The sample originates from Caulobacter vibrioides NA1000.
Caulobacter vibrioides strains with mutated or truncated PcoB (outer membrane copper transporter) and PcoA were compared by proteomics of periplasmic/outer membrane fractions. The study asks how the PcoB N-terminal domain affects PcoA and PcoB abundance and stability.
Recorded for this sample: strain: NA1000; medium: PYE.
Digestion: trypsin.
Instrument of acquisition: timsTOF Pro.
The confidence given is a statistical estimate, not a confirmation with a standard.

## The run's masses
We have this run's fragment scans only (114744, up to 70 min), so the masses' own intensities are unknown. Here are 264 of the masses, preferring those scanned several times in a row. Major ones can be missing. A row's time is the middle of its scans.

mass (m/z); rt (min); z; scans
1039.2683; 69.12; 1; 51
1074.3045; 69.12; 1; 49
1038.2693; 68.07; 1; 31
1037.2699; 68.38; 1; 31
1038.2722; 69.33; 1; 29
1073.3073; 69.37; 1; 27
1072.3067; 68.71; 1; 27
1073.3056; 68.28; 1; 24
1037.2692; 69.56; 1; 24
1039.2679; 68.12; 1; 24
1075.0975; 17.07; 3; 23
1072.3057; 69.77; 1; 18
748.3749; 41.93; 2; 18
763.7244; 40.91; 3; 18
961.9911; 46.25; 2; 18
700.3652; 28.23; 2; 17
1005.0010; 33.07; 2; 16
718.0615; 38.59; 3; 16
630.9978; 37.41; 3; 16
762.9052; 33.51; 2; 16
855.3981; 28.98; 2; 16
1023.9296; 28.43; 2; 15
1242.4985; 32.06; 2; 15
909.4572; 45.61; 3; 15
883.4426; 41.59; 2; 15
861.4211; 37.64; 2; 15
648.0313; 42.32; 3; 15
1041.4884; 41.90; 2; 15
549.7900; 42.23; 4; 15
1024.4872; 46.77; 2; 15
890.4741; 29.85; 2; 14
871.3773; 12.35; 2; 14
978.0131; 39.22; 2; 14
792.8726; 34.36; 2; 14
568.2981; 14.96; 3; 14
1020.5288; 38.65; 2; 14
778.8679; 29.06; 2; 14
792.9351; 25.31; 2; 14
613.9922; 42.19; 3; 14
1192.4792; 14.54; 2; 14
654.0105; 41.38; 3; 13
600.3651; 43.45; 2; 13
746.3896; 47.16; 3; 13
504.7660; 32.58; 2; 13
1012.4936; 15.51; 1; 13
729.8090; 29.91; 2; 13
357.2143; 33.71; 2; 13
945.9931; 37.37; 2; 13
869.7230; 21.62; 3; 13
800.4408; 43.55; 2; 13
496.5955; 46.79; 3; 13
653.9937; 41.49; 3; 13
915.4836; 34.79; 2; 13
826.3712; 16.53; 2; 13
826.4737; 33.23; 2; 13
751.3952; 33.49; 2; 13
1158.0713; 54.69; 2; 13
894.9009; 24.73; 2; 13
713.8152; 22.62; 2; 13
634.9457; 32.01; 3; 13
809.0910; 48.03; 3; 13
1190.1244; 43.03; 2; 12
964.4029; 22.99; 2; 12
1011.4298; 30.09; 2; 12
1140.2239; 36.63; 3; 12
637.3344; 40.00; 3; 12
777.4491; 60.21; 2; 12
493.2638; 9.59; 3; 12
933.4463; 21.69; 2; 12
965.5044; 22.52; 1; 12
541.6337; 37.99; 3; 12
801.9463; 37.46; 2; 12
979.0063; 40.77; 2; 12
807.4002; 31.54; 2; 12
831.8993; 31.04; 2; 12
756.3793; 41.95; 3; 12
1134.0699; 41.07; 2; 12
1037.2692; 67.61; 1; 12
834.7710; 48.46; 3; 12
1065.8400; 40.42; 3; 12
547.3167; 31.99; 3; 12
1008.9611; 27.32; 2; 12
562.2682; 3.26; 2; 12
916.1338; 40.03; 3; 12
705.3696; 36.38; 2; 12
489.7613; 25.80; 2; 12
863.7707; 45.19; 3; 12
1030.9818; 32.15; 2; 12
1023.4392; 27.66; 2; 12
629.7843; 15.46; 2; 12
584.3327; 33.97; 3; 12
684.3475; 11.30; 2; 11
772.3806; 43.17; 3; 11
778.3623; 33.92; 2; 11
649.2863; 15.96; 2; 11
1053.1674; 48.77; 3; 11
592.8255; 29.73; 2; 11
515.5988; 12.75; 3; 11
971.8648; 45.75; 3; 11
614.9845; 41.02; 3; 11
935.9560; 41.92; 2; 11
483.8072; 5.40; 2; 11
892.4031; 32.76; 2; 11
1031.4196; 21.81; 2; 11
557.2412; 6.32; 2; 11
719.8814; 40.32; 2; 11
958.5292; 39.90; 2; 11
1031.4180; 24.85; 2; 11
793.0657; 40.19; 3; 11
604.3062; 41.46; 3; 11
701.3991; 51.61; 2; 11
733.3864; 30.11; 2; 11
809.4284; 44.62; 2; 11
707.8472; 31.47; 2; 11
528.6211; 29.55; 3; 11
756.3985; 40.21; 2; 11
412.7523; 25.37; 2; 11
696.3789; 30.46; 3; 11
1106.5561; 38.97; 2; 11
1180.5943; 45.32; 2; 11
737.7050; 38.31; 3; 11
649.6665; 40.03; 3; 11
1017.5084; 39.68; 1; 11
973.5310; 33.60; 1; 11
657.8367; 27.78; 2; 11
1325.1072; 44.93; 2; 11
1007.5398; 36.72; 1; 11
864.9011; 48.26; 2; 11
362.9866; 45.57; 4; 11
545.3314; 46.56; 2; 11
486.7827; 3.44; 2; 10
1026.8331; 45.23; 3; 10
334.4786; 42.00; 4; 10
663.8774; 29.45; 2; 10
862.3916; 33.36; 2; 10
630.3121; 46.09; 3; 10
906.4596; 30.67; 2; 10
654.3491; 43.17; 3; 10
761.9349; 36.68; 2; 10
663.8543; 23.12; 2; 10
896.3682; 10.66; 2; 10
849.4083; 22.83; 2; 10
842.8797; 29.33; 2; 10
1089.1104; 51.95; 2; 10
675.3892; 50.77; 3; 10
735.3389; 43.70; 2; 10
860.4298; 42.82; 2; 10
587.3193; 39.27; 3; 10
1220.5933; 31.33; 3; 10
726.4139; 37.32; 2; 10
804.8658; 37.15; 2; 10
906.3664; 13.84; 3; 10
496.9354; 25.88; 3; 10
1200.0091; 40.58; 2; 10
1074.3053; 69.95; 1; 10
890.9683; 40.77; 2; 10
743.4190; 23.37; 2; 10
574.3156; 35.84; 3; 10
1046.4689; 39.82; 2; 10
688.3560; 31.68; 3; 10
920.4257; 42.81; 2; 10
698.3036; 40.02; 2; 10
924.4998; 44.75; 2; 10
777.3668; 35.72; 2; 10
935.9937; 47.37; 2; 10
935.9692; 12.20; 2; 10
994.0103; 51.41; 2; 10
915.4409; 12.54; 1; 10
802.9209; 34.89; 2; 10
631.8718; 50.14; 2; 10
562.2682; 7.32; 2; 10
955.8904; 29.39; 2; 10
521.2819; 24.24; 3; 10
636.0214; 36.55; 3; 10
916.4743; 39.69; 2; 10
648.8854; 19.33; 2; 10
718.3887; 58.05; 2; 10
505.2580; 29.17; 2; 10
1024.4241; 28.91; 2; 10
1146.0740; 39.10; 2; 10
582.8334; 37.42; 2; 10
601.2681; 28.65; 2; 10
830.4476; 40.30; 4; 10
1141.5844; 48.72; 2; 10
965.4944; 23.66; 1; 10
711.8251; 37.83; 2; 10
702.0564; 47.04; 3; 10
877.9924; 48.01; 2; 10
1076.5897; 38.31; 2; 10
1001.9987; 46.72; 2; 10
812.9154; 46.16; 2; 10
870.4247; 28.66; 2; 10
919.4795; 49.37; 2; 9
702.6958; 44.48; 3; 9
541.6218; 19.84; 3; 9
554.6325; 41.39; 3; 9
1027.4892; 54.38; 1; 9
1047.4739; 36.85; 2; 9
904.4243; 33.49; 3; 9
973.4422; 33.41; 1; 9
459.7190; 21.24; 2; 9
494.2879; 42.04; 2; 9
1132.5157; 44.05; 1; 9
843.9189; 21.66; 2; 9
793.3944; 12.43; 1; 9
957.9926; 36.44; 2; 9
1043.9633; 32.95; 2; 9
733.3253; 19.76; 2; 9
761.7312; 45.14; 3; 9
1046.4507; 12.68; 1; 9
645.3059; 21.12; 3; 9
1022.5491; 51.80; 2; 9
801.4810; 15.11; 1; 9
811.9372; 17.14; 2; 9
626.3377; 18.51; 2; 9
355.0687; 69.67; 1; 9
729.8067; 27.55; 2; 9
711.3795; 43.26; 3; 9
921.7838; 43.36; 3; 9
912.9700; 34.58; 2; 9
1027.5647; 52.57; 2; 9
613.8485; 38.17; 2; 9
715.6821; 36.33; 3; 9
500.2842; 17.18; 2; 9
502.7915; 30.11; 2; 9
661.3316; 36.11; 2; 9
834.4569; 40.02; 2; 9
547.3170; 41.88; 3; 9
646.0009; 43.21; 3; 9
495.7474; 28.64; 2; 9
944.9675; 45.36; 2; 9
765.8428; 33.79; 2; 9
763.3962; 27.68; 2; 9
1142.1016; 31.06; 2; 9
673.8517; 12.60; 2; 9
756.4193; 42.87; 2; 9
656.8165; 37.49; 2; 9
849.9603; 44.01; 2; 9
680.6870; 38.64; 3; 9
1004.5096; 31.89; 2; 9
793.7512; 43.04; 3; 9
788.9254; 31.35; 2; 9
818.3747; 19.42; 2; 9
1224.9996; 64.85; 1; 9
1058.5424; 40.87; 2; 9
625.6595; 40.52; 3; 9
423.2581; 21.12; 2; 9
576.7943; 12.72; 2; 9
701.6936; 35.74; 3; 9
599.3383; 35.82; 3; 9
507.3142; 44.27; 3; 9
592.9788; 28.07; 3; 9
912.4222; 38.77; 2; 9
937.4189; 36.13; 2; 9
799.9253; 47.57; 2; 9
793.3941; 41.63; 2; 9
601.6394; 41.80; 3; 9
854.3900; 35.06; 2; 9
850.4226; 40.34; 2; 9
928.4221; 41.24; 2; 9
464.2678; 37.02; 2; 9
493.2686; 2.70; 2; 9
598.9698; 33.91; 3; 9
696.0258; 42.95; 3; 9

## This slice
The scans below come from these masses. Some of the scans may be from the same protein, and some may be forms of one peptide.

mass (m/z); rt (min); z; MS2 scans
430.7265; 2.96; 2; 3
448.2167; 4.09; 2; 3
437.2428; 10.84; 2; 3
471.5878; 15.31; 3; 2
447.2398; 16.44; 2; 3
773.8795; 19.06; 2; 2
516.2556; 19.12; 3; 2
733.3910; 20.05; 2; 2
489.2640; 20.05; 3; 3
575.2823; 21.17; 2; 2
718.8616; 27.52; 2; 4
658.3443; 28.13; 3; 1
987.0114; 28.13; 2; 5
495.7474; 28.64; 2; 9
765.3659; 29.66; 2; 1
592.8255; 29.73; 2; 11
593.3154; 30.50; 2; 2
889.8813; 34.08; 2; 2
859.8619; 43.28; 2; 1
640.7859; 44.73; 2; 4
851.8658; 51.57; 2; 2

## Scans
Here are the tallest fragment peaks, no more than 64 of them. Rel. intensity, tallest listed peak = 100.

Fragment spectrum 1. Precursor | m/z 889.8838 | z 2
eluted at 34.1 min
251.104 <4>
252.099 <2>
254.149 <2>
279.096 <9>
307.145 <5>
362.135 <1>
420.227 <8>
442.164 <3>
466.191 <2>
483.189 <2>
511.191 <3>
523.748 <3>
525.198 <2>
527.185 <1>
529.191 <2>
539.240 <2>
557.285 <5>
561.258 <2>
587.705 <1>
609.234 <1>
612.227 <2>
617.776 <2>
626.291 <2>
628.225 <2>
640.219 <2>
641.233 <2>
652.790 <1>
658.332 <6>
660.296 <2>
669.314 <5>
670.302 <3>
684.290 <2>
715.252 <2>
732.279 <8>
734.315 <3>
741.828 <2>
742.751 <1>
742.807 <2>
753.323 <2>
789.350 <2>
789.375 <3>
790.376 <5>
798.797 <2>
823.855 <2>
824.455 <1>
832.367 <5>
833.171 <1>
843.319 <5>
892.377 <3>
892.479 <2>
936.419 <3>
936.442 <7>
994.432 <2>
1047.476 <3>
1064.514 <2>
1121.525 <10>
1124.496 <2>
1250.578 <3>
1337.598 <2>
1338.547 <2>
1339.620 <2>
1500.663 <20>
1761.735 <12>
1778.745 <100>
Suggested sequence: DYYSEGQFMTHLC[+57.0215]K
ID confidence: 99%
Protein: Proline iminopeptidase (CCNA_00357, A0A0H3C4C7)
Fragment annotation: 307.145 -> y2 | 420.227 -> y3 | 557.285 -> y4 | 658.332 -> y5 | 789.375 -> y6 | 936.442 -> y7 | 1064.514 -> y8 | 1121.525 -> y9 | 561.258 -> y9^2 | 1250.578 -> y10 | 1337.598 -> y11 | 669.314 -> y11^2 | 1500.663 -> y12 | 832.367 -> y13^2 | 279.096 -> b2 | 442.164 -> b3 | 529.191 -> b4 | 715.252 -> b6 | 843.319 -> b7 | 1047.476 -> y8-NH3 | 523.748 -> y8-H2O^2 | 660.296 -> y11-H2O^2 | 741.828 -> y12-H2O^2 | 823.855 -> y13-NH3^2 | 511.191 -> b4-H2O | 640.219 -> b5-H2O | 251.104 -> a2 | 1778.745 -> parent

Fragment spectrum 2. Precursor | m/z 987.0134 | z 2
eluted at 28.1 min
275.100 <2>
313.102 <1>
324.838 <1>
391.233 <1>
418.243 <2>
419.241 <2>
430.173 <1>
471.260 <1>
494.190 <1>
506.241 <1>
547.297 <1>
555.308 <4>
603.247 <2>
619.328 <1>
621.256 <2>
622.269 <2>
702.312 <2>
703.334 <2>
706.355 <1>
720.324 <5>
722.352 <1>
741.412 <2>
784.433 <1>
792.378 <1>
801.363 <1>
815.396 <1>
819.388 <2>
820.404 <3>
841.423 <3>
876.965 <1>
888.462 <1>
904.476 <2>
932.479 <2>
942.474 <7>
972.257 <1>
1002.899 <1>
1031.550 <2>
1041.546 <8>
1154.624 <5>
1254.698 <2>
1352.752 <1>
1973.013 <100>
Suggested sequence: GYQGSQVVIVTNATHGVSR
ID confidence: 99%
Protein: Proline iminopeptidase (CCNA_00357, A0A0H3C4C7)
Fragment annotation: 418.243 -> y4 | 555.308 -> y5 | 841.423 -> y8 | 942.474 -> y9 | 1041.546 -> y10 | 1154.624 -> y11 | 1352.752 -> y13 | 784.433 -> y15^2 | 876.965 -> y17^2 | 621.256 -> b6 | 720.324 -> b7 | 819.388 -> b8 | 932.479 -> b9 | 1031.550 -> b10 | 603.247 -> b6-H2O | 702.312 -> b7-H2O | 1973.013 -> parent

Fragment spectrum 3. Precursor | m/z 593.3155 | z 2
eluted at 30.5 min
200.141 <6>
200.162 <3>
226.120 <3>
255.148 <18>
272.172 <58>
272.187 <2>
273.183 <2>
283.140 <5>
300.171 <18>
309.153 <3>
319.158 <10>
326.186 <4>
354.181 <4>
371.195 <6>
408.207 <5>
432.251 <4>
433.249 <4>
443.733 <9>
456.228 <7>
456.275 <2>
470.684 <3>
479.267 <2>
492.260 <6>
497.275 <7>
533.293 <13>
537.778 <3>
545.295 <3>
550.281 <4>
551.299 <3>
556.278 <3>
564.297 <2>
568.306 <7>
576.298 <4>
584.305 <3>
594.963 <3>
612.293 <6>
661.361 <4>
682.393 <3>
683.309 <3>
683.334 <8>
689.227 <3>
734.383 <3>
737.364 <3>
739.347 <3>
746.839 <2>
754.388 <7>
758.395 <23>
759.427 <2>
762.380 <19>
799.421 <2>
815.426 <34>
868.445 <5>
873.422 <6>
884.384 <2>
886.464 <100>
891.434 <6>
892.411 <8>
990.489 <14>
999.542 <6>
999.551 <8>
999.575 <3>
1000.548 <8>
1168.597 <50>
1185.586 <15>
Suggested sequence: WLAGPQTIN[+0.9840]GK
ID confidence: 90%
Protein: Proline iminopeptidase (CCNA_00357, A0A0H3C4C7)
Fragment annotation: 319.158 -> y3 | 432.251 -> y4 | 533.293 -> y5 | 661.361 -> y6 | 758.395 -> y7 | 815.426 -> y8 | 886.464 -> y9 | 443.733 -> y9^2 | 999.551 -> y10 | 300.171 -> b2 | 754.388 -> b7 | 371.195 -> y7-NH3^2 | 868.445 -> y9-H2O | 737.364 -> b7-NH3 | 272.172 -> a2 | 584.305 -> parent-H2O^2 | 226.120 -> internal-PQ | 283.140 -> internal-GPQ | 1000.548 -> y10 iso1

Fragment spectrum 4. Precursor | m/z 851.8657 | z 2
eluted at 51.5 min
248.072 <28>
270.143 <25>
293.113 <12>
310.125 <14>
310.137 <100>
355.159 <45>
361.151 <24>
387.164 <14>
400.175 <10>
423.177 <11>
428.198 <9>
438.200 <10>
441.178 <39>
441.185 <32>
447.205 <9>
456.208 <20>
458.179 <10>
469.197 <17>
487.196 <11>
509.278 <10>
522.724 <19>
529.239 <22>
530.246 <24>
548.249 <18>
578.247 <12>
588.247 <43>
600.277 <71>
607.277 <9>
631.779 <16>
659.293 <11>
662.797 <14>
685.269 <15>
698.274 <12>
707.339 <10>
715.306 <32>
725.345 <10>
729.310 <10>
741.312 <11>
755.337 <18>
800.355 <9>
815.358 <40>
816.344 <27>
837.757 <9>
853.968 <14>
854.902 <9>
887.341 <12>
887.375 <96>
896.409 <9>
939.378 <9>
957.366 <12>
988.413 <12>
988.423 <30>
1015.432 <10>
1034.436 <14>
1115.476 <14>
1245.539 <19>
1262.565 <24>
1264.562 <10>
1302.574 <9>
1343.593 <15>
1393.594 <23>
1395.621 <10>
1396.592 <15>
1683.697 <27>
Suggested sequence: SC[+57.0215]LPAADTPMAFMYQ
ID confidence: 99%
Protein: Proline iminopeptidase (CCNA_00357, A0A0H3C4C7)
Fragment annotation: 310.137 -> y2 | 441.178 -> y3 | 588.247 -> y4 | 659.293 -> y5 | 887.375 -> y7 | 988.423 -> y8 | 1245.539 -> y11 | 248.072 -> b2 | 361.151 -> b3 | 529.239 -> b5 | 600.277 -> b6 | 715.306 -> b7 | 816.344 -> b8 | 1115.476 -> b11 | 1262.565 -> b12 | 1393.594 -> b13 | 293.113 -> y2-NH3 | 355.159 -> internal-PAAD | 447.205 -> internal-PMAF | 456.208 -> internal-PAADT | 578.247 -> internal-PMAFM | 741.312 -> internal-PMAFMY

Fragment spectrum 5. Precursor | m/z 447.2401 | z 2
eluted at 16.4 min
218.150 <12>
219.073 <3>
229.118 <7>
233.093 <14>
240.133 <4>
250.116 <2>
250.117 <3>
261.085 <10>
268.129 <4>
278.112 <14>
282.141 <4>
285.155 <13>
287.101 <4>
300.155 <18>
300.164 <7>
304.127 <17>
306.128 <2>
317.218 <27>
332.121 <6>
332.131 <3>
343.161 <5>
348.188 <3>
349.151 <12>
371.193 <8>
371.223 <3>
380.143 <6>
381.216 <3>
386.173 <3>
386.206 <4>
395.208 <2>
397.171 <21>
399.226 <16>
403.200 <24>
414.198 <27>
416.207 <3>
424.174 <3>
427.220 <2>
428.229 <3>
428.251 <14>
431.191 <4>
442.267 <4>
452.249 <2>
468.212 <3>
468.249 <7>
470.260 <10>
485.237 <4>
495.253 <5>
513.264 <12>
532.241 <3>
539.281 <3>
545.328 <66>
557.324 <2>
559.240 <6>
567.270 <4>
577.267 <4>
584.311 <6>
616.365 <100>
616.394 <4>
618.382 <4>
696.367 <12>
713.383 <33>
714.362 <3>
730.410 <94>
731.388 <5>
Suggested sequence: YNAVEVAK
ID confidence: 99%
Protein: Proline iminopeptidase (CCNA_00357, A0A0H3C4C7)
Fragment annotation: 218.150 -> y2 | 317.218 -> y3 | 545.328 -> y5 | 616.365 -> y6 | 730.410 -> y7 | 278.112 -> b2 | 349.151 -> b3 | 577.267 -> b5 | 428.251 -> y4-H2O | 713.383 -> y7-NH3 | 261.085 -> b2-NH3 | 332.121 -> b3-NH3 | 431.191 -> b4-NH3 | 250.117 -> a2 | 229.118 -> internal-VE | 285.155 -> internal-NAV | 300.155 -> internal-AVE | 399.226 -> internal-AVEV | 414.198 -> internal-NAVE

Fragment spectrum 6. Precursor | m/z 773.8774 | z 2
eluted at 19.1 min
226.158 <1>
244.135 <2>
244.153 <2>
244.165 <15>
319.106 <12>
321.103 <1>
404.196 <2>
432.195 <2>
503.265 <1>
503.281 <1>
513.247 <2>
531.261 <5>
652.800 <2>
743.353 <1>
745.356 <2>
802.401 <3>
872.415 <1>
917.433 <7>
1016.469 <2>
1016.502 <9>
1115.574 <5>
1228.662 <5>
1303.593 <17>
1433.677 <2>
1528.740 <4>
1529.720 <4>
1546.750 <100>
Suggested sequence: C[+57.0215]GTLVVDETRGDPK
ID confidence: 90%
Protein: Proline iminopeptidase (CCNA_00357, A0A0H3C4C7)
Fragment annotation: 244.165 -> y2 | 802.401 -> y7 | 917.433 -> y8 | 1016.502 -> y9 | 1115.574 -> y10 | 1228.662 -> y11 | 319.106 -> b3 | 432.195 -> b4 | 531.261 -> b5 | 745.356 -> b7 | 1303.593 -> b12 | 513.247 -> b5-H2O | 404.196 -> a4 | 503.265 -> a5 | 1546.750 -> parent

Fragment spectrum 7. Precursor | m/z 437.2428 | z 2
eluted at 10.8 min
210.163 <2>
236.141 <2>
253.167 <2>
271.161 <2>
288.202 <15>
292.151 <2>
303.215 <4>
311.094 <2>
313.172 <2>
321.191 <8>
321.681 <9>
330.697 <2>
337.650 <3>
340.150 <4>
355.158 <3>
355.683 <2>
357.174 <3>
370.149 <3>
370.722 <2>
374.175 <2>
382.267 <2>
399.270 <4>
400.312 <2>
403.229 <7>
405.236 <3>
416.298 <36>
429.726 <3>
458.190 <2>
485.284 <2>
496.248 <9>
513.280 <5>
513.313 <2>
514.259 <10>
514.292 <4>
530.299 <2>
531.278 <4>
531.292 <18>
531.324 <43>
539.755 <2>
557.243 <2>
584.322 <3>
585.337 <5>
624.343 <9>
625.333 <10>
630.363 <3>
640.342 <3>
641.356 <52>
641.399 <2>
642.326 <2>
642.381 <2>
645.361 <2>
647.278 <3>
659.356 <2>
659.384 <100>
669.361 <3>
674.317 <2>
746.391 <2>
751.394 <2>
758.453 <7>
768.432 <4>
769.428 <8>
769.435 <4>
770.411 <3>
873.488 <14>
Suggested sequence: DVQDLRK
ID confidence: 99%
Protein: Proline iminopeptidase (CCNA_00357, A0A0H3C4C7)
Fragment annotation: 303.215 -> y2 | 416.298 -> y3 | 531.324 -> y4 | 659.384 -> y5 | 758.453 -> y6 | 458.190 -> b4 | 399.270 -> y3-NH3 | 513.313 -> y4-H2O | 514.292 -> y4-NH3 | 321.191 -> y5-H2O^2 | 321.681 -> y5-NH3^2 | 370.722 -> y6-H2O^2 | 355.683 -> b6-NH3^2 | 357.174 -> internal-QDL | 513.280 -> internal-QDLR

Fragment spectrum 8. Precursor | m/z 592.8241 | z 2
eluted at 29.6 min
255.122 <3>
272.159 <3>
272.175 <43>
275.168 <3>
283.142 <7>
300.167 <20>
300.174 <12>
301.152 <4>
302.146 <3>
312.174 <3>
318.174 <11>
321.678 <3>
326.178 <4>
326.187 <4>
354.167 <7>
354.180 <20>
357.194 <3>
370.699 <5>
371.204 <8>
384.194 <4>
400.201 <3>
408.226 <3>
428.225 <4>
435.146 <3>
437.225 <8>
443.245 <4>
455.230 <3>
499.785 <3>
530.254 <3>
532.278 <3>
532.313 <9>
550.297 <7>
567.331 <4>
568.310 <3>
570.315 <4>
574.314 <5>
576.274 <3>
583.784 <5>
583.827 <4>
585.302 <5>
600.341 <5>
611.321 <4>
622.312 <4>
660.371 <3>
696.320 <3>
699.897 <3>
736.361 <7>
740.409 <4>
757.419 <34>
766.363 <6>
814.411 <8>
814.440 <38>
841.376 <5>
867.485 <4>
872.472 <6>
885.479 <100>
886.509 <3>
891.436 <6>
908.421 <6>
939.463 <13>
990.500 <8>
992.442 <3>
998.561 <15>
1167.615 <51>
Relative to scan 3, the neutral mass is about 0.98 Da lighter. Shared peaks include that scan's b2. Shifted by that mass: scan 3's y3 to 318.174, y5 to 532.313, y6 to 660.371, y7 to 757.419, y8 to 814.440.
Suggested sequence: WLAGPQTINGK
ID confidence: 99%
Protein: Proline iminopeptidase (CCNA_00357, A0A0H3C4C7)
Fragment annotation: 318.174 -> y3 | 532.313 -> y5 | 660.371 -> y6 | 757.419 -> y7 | 814.440 -> y8 | 885.479 -> y9 | 443.245 -> y9^2 | 998.561 -> y10 | 499.785 -> y10^2 | 300.174 -> b2 | 371.204 -> b3 | 428.225 -> b4 | 867.485 -> b8 | 300.167 -> y3-H2O | 301.152 -> y3-NH3 | 321.678 -> y6-H2O^2 | 370.699 -> y7-NH3^2 | 272.175 -> a2 | 583.827 -> parent-H2O^2 | 283.142 -> internal-GPQ | 354.180 -> internal-AGPQ

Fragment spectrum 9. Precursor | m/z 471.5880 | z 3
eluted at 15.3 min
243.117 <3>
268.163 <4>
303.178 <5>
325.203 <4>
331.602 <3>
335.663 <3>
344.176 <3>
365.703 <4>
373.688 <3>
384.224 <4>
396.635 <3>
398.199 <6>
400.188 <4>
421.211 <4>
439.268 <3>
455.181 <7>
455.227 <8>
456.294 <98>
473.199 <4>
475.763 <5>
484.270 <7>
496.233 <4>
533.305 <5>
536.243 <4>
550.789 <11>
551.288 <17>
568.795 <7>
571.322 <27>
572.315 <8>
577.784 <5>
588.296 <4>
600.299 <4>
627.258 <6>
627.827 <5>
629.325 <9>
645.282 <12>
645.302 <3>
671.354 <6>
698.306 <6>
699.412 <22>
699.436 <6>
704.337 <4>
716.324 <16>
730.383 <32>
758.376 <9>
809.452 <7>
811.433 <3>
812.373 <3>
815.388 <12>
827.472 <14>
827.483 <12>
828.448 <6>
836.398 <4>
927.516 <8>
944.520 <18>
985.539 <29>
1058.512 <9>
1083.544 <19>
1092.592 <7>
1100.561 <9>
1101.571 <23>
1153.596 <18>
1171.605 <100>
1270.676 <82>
Suggested sequence: AAVADGTQKDPIAR
ID confidence: 99%
Protein: Proline iminopeptidase (CCNA_00357, A0A0H3C4C7)
Fragment annotation: 456.294 -> y4 | 571.322 -> y5 | 699.412 -> y6 | 827.472 -> y7 | 985.539 -> y9 | 1100.561 -> y10 | 550.789 -> y10^2 | 1171.605 -> y11 | 1270.676 -> y12 | 671.354 -> y13^2 | 439.268 -> y4-NH3 | 809.452 -> y7-H2O | 484.270 -> y9-H2O^2 | 1083.544 -> y10-NH3 | 1153.596 -> y11-H2O | 577.784 -> y11-NH3^2

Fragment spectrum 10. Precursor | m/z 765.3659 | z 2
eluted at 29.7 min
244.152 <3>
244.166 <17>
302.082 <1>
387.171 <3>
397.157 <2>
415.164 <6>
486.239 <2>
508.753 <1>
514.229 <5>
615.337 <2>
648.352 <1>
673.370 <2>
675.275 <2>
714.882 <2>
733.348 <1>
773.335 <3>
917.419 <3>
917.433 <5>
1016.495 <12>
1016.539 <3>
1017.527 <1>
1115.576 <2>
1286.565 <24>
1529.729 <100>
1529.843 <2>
Suggested sequence: C[+39.9949]GTLVVDETRGDPK
ID confidence: 40%
Runners-up: something unlisted (60%)
Protein: Proline iminopeptidase (CCNA_00357, A0A0H3C4C7), if the peptide is right
Fragment annotation: 244.166 -> y2 | 673.370 -> y6 | 917.433 -> y8 | 1016.495 -> y9 | 508.753 -> y9^2 | 1115.576 -> y10 | 302.082 -> b3 | 415.164 -> b4 | 514.229 -> b5 | 1286.565 -> b12 | 397.157 -> b4-H2O | 387.171 -> a4 | 486.239 -> a5 | 1529.729 -> parent

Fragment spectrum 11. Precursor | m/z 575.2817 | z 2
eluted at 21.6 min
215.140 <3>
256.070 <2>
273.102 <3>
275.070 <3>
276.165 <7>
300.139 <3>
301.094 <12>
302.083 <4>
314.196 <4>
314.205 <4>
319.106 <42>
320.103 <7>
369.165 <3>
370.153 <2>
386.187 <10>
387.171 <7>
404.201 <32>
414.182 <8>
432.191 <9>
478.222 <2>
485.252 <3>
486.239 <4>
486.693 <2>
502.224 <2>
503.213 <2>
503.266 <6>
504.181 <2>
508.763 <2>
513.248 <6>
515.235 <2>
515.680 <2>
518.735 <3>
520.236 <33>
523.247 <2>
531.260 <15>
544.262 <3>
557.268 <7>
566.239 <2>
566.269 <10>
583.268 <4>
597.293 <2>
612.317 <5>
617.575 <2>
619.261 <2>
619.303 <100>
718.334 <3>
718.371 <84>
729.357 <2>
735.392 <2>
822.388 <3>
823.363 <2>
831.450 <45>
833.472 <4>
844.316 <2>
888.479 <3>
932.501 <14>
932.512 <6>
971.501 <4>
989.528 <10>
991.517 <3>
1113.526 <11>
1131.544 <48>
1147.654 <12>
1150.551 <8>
Relative to scan 6, this peptide measures about 397.19 Da lighter. Shared peaks include that scan's b3, b4 and b5. Moved by the same mass: scan 6's y8 to 520.236 (y4 here), y9 to 619.303 (y5 here), y10 to 718.371 (y6 here).
Suggested sequence: C[+57.0215]GTLVVDETR
ID confidence: 99%
Protein: Proline iminopeptidase (CCNA_00357, A0A0H3C4C7)
Fragment annotation: 276.165 -> y2 | 520.236 -> y4 | 619.303 -> y5 | 718.371 -> y6 | 831.450 -> y7 | 932.501 -> y8 | 989.528 -> y9 | 319.106 -> b3 | 432.191 -> b4 | 531.260 -> b5 | 502.224 -> y4-H2O | 503.213 -> y4-NH3 | 971.501 -> y9-H2O | 301.094 -> b3-H2O | 414.182 -> b4-H2O | 513.248 -> b5-H2O | 612.317 -> b6-H2O | 503.266 -> a5 | 566.269 -> parent-H2O^2 | 215.140 -> internal-TL | 314.205 -> internal-TLV

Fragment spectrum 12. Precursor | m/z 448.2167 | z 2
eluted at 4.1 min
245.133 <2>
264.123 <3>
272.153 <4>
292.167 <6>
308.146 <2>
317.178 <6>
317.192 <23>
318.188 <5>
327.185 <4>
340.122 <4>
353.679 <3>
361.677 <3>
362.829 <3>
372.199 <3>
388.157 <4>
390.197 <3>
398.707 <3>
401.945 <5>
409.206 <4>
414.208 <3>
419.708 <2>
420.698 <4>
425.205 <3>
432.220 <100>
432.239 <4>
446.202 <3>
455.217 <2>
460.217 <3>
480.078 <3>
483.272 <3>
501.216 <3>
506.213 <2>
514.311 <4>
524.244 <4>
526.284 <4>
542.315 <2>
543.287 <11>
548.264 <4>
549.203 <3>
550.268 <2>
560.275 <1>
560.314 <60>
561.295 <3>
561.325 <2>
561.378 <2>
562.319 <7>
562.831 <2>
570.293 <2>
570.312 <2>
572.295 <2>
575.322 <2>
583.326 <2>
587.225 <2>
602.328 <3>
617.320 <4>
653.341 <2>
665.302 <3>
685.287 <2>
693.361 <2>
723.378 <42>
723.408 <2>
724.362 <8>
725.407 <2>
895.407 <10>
Suggested sequence: GDYKDAAR
ID confidence: 99%
Protein: Proline iminopeptidase (CCNA_00357, A0A0H3C4C7)
Fragment annotation: 317.192 -> y3 | 432.220 -> y4 | 560.314 -> y5 | 723.378 -> y6 | 419.708 -> y7^2 | 414.208 -> y4-H2O | 543.287 -> y5-NH3 | 353.679 -> y6-NH3^2 | 446.202 -> b4-H2O | 292.167 -> internal-YK

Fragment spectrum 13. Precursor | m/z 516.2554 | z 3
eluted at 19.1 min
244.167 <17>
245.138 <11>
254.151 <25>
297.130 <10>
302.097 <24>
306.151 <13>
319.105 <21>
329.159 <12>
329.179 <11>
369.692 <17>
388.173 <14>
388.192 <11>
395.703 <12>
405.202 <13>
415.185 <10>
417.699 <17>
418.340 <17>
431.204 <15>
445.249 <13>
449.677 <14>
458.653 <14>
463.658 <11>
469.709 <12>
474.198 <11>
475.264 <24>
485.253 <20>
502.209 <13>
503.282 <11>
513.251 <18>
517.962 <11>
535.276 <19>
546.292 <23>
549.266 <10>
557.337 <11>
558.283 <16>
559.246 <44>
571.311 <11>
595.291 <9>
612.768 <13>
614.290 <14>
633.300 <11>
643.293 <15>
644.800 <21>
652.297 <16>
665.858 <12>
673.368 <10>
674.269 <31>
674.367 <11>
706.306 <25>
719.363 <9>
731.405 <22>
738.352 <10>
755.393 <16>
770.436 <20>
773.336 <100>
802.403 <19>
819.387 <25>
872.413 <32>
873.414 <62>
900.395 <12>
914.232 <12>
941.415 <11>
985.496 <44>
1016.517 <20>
Same neutral mass as scan 6, in a different charge state and at about the same time. Shared peaks include scan 6's b3, y2, y7 and y9.
Suggested sequence: C[+57.0215]GTLVVDETRGDPK
ID confidence: 90%
Protein: Proline iminopeptidase (CCNA_00357, A0A0H3C4C7)
Fragment annotation: 244.167 -> y2 | 673.368 -> y6 | 802.403 -> y7 | 1016.517 -> y9 | 558.283 -> y10^2 | 319.105 -> b3 | 652.297 -> b12^2 | 900.395 -> y8-NH3 | 513.251 -> b5-H2O | 643.293 -> b12-H2O^2

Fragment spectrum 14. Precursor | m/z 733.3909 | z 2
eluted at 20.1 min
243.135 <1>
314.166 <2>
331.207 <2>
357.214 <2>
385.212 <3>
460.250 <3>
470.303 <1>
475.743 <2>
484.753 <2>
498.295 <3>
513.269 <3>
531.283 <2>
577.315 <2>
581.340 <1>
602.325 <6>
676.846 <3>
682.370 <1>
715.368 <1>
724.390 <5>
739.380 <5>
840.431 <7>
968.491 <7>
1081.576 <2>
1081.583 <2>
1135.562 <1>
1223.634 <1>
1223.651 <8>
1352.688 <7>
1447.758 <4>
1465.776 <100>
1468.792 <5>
Suggested sequence: IEAAIQTHAAEGVR
ID confidence: 99%
Protein: Proline iminopeptidase (CCNA_00357, A0A0H3C4C7)
Fragment annotation: 331.207 -> y3 | 460.250 -> y4 | 531.283 -> y5 | 602.325 -> y6 | 739.380 -> y7 | 840.431 -> y8 | 968.491 -> y9 | 484.753 -> y9^2 | 1081.576 -> y10 | 1223.651 -> y12 | 1352.688 -> y13 | 676.846 -> y13^2 | 243.135 -> b2 | 314.166 -> b3 | 385.212 -> b4 | 498.295 -> b5 | 1135.562 -> b11 | 513.269 -> y5-H2O | 475.743 -> y9-H2O^2 | 357.214 -> a4 | 724.390 -> parent-H2O^2 | 1465.776 -> parent

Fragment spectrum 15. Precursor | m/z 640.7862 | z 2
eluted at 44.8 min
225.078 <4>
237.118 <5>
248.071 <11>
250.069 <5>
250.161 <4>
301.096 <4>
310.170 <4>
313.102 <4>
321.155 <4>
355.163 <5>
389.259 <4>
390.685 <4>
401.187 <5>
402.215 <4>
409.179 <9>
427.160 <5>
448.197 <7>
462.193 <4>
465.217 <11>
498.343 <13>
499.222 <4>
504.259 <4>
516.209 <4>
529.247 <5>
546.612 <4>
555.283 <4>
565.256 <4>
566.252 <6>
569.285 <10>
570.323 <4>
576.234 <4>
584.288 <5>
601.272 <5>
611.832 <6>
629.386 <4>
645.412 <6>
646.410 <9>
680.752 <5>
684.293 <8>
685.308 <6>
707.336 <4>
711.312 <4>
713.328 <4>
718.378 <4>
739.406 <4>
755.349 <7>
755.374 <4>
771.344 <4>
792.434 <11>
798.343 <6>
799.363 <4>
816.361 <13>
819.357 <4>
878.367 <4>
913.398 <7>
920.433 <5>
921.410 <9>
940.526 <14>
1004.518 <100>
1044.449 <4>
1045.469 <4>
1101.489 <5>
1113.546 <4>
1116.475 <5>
Against scan 4, the neutral mass is about 422.16 Da lighter. Recurring here: scan 4's b2, b5 and b8. Moved by the same mass: that scan's y7 to 465.217 (y4 here).
Suggested sequence: SC[+57.0215]LPAADTPMAF
ID confidence: 80%
Runners-up: something unlisted (20%)
Protein: Proline iminopeptidase (CCNA_00357, A0A0H3C4C7), if the peptide is right
Fragment annotation: 465.217 -> y4 | 920.433 -> y9 | 248.071 -> b2 | 529.247 -> b5 | 816.361 -> b8 | 913.398 -> b9 | 1044.449 -> b10 | 798.343 -> b8-H2O

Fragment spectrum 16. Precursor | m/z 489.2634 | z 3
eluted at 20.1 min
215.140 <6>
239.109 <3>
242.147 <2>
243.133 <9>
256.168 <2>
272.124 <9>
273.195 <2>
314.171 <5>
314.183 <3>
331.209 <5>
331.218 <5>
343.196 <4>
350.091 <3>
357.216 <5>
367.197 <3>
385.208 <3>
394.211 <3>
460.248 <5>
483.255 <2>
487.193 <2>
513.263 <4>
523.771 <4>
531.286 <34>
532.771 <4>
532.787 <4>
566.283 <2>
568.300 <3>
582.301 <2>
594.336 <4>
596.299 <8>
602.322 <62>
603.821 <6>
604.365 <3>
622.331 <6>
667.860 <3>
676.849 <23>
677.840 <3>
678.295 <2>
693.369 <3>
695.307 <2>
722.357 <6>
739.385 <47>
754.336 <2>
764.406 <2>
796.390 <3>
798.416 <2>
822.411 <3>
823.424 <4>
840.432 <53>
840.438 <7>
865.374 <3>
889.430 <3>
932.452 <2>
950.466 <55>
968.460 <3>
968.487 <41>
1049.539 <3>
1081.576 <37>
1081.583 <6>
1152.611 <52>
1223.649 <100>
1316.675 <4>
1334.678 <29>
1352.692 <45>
Same neutral mass as scan 14, at another charge and at about the same time. Recurring here: that scan's y6, y7, y8, y9, y10, y12, y13 and y13^2.
Suggested sequence: IEAAIQTHAAEGVR
ID confidence: 99%
Protein: Proline iminopeptidase (CCNA_00357, A0A0H3C4C7)
Fragment annotation: 331.209 -> y3 | 460.248 -> y4 | 531.286 -> y5 | 602.322 -> y6 | 739.385 -> y7 | 840.432 -> y8 | 968.487 -> y9 | 1081.576 -> y10 | 1152.611 -> y11 | 1223.649 -> y12 | 1352.692 -> y13 | 676.849 -> y13^2 | 243.133 -> b2 | 314.171 -> b3 | 385.208 -> b4 | 314.183 -> y3-NH3 | 722.357 -> y7-NH3 | 1334.678 -> y13-H2O | 367.197 -> b4-H2O | 215.140 -> a2 | 357.216 -> a4 | 483.255 -> parent-H2O^3 | 242.147 -> internal-IQ | 256.168 -> internal-AAI | 272.124 -> internal-EAA | 343.196 -> internal-IQT

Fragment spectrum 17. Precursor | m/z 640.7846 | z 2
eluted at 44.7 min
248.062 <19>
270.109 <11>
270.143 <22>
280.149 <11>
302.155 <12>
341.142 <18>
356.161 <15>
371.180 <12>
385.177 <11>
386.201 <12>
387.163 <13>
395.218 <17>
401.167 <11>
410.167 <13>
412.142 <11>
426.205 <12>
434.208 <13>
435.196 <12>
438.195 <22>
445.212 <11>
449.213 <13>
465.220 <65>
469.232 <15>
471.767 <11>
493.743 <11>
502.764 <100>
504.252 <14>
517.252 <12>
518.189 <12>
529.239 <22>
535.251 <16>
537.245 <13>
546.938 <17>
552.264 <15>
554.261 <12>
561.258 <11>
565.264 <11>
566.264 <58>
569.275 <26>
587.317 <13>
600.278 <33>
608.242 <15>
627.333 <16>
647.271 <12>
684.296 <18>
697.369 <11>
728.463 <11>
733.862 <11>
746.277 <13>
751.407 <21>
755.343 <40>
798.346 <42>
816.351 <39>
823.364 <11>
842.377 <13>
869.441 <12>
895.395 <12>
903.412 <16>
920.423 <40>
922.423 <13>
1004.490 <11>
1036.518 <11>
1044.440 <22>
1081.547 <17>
Against scan 4, the neutral mass is about 422.16 Da lighter. Recurring here: that scan's b5, b6 and b8. Shifted by that mass: scan 4's y7 to 465.220 (y4 here), y8 to 566.264 (y5 here), y11 to 823.364 (y8 here).
Suggested sequence: SC[+57.0215]LPAADTPMAF
ID confidence: 99%
Protein: Proline iminopeptidase (CCNA_00357, A0A0H3C4C7)
Fragment annotation: 465.220 -> y4 | 566.264 -> y5 | 823.364 -> y8 | 920.423 -> y9 | 529.239 -> b5 | 600.278 -> b6 | 816.351 -> b8 | 1044.440 -> b10 | 798.346 -> b8-H2O | 895.395 -> b9-H2O

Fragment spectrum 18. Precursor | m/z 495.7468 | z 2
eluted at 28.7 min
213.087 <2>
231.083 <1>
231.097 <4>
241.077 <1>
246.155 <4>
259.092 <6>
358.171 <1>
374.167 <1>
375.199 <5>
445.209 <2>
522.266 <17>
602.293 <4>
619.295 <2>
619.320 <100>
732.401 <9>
Suggested sequence: EEIPFEAR
ID confidence: 99%
Protein: Proline iminopeptidase (CCNA_00357, A0A0H3C4C7)
Fragment annotation: 246.155 -> y2 | 375.199 -> y3 | 522.266 -> y4 | 619.320 -> y5 | 732.401 -> y6 | 259.092 -> b2 | 358.171 -> y3-NH3 | 602.293 -> y5-NH3 | 231.097 -> a2 | 445.209 -> internal-PFEA

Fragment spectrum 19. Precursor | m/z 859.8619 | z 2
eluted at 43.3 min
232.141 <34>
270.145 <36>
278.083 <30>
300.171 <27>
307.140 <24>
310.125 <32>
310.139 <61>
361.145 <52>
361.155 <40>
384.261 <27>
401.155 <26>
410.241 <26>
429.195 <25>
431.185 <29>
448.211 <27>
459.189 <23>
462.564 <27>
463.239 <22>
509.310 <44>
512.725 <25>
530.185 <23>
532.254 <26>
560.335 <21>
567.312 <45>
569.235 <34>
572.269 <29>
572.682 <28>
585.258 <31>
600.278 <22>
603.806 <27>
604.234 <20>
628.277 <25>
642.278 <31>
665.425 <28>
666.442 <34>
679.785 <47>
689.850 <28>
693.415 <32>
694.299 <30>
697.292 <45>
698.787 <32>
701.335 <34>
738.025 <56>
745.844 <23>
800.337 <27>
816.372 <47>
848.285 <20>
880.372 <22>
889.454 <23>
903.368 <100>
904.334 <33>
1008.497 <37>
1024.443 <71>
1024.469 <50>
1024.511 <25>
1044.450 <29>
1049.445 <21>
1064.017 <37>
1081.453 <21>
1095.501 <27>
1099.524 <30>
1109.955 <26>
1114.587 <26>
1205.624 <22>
Relative to scan 4, this peptide measures about 15.99 Da heavier. The peaks in common include scan 4's b3, b6 and y2. Shifted by that mass: scan 4's y4 to 604.234, y7 to 903.368.
Suggested sequence: SC[+57.0215]LPAADTPMAFM[+15.9949]YQ
ID confidence: 85%
Runners-up: something unlisted (15%)
Protein: Proline iminopeptidase (CCNA_00357, A0A0H3C4C7)
Fragment annotation: 310.139 -> y2 | 604.234 -> y4 | 903.368 -> y7 | 361.155 -> b3 | 600.278 -> b6 | 816.372 -> b8 | 1044.450 -> b10 | 697.292 -> b7-H2O

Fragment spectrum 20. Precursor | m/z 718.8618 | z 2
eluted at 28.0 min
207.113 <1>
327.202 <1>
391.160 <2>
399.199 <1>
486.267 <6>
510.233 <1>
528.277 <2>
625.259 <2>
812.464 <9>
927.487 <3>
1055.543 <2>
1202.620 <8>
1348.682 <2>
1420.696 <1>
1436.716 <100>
Suggested sequence: SFFQDPTKPVDR
ID confidence: 90%
Protein: Proline iminopeptidase (CCNA_00357, A0A0H3C4C7)
Fragment annotation: 486.267 -> y4 | 812.464 -> y7 | 927.487 -> y8 | 1055.543 -> y9 | 528.277 -> y9^2 | 1202.620 -> y10 | 510.233 -> b4 | 625.259 -> b5 | 207.113 -> a2 | 1436.716 -> parent | 327.202 -> internal-PTK | 391.160 -> internal-FQD

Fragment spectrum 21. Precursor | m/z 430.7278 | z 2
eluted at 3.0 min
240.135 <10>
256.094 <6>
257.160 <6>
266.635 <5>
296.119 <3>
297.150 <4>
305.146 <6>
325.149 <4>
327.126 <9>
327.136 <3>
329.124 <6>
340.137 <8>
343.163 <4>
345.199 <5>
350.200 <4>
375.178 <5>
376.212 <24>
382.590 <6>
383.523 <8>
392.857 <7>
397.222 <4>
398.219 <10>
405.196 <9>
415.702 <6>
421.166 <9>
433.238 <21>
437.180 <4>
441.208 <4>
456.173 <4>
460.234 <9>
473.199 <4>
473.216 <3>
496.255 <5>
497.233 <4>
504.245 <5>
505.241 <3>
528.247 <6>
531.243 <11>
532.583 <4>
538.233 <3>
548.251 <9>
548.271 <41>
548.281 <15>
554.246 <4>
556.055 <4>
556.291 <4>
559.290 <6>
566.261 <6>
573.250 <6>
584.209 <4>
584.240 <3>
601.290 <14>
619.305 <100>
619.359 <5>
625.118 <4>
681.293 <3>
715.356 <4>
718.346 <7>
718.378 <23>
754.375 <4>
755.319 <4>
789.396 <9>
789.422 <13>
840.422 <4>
Relative to scan 9, the neutral mass is about 552.30 Da lighter. Shifted by that mass: scan 9's y9 to 433.238 (y4 here), y10 to 548.271 (y5 here), y11 to 619.305 (y6 here), y12 to 718.378 (y7 here).
Suggested sequence: AAVADGTQK
ID confidence: 99%
Protein: Proline iminopeptidase (CCNA_00357, A0A0H3C4C7)
Fragment annotation: 376.212 -> y3 | 433.238 -> y4 | 548.271 -> y5 | 619.305 -> y6 | 718.378 -> y7 | 789.422 -> y8 | 257.160 -> y2-H2O | 531.243 -> y5-NH3 | 601.290 -> y6-H2O | 343.163 -> internal-VADG

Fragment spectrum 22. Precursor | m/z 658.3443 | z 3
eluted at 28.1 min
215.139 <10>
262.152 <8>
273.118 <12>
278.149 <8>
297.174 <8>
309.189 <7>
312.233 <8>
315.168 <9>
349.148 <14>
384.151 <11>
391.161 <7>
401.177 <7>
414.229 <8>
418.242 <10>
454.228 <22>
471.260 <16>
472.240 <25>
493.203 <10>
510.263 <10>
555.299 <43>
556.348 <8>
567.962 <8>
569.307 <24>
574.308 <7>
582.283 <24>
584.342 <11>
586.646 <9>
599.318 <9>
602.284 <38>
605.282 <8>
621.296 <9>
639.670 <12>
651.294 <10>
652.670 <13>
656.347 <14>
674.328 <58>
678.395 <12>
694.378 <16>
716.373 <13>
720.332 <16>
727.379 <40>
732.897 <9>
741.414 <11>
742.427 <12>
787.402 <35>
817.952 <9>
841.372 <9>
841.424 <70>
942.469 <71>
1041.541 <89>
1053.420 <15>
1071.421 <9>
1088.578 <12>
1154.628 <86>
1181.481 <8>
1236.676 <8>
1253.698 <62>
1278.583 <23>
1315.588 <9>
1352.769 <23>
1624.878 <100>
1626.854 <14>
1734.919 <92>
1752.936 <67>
Same neutral mass as scan 2, at another charge and at about the same time. Recurring here: scan 2's b7, y4, y5, y8, y9, y10, y11 and y13.
Suggested sequence: GYQGSQVVIVTNATHGVSR
ID confidence: 99%
Protein: Proline iminopeptidase (CCNA_00357, A0A0H3C4C7)
Fragment annotation: 262.152 -> y2 | 418.242 -> y4 | 555.299 -> y5 | 278.149 -> y5^2 | 656.347 -> y6 | 727.379 -> y7 | 841.424 -> y8 | 942.469 -> y9 | 1041.541 -> y10 | 1154.628 -> y11 | 1253.698 -> y12 | 1352.769 -> y13 | 1624.878 -> y16 | 1752.936 -> y17 | 349.148 -> b3 | 493.203 -> b5 | 720.332 -> b7 | 569.307 -> y11-NH3^2 | 1236.676 -> y12-NH3 | 1734.919 -> y17-H2O | 652.670 -> parent-NH3^3 | 273.118 -> internal-QGS | 315.168 -> internal-SQV | 401.177 -> internal-QGSQ

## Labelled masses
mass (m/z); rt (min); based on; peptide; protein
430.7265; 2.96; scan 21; AAVADGTQK; Proline iminopeptidase (A0A0H3C4C7)
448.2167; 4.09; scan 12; GDYKDAAR; Proline iminopeptidase (A0A0H3C4C7)
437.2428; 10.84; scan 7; DVQDLRK; Proline iminopeptidase (A0A0H3C4C7)
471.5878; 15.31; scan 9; AAVADGTQKDPIAR; Proline iminopeptidase (A0A0H3C4C7)
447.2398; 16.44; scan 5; YNAVEVAK; Proline iminopeptidase (A0A0H3C4C7)
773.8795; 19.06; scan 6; C[+57.0215]GTLVVDETRGDPK; Proline iminopeptidase (A0A0H3C4C7)
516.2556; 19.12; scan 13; C[+57.0215]GTLVVDETRGDPK; Proline iminopeptidase (A0A0H3C4C7)
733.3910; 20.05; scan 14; IEAAIQTHAAEGVR; Proline iminopeptidase (A0A0H3C4C7)
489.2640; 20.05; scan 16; IEAAIQTHAAEGVR; Proline iminopeptidase (A0A0H3C4C7)
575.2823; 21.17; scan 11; C[+57.0215]GTLVVDETR; Proline iminopeptidase (A0A0H3C4C7)
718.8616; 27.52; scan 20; SFFQDPTKPVDR; Proline iminopeptidase (A0A0H3C4C7)
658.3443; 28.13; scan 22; GYQGSQVVIVTNATHGVSR; Proline iminopeptidase (A0A0H3C4C7)
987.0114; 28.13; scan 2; GYQGSQVVIVTNATHGVSR; Proline iminopeptidase (A0A0H3C4C7)
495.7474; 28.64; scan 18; EEIPFEAR; Proline iminopeptidase (A0A0H3C4C7)
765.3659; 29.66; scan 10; C[+39.9949]GTLVVDETRGDPK (only a guess); Proline iminopeptidase (A0A0H3C4C7), if the peptide is right
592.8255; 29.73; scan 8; WLAGPQTINGK; Proline iminopeptidase (A0A0H3C4C7)
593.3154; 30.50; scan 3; WLAGPQTIN[+0.9840]GK; Proline iminopeptidase (A0A0H3C4C7)
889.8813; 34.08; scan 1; DYYSEGQFMTHLC[+57.0215]K; Proline iminopeptidase (A0A0H3C4C7)
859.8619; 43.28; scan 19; SC[+57.0215]LPAADTPMAFM[+15.9949]YQ; Proline iminopeptidase (A0A0H3C4C7)
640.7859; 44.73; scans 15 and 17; SC[+57.0215]LPAADTPMAF; Proline iminopeptidase (A0A0H3C4C7)
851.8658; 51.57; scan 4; SC[+57.0215]LPAADTPMAFMYQ; Proline iminopeptidase (A0A0H3C4C7)

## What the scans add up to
- Scans 1, 2, 3, 4, 5, 6, 7, 8, 9, 11, 12, 13, 14, 16, 17, 18, 19, 20, 21 and 22: 15 peptides of Proline iminopeptidase (CCNA_00357, A0A0H3C4C7). These scans cover residues 37-44, 48-61, 171-185, 203-216, 273-283, 328-363, 420-438 and 449-475 of its 475 residues. Scans 10 and 15 may belong here too.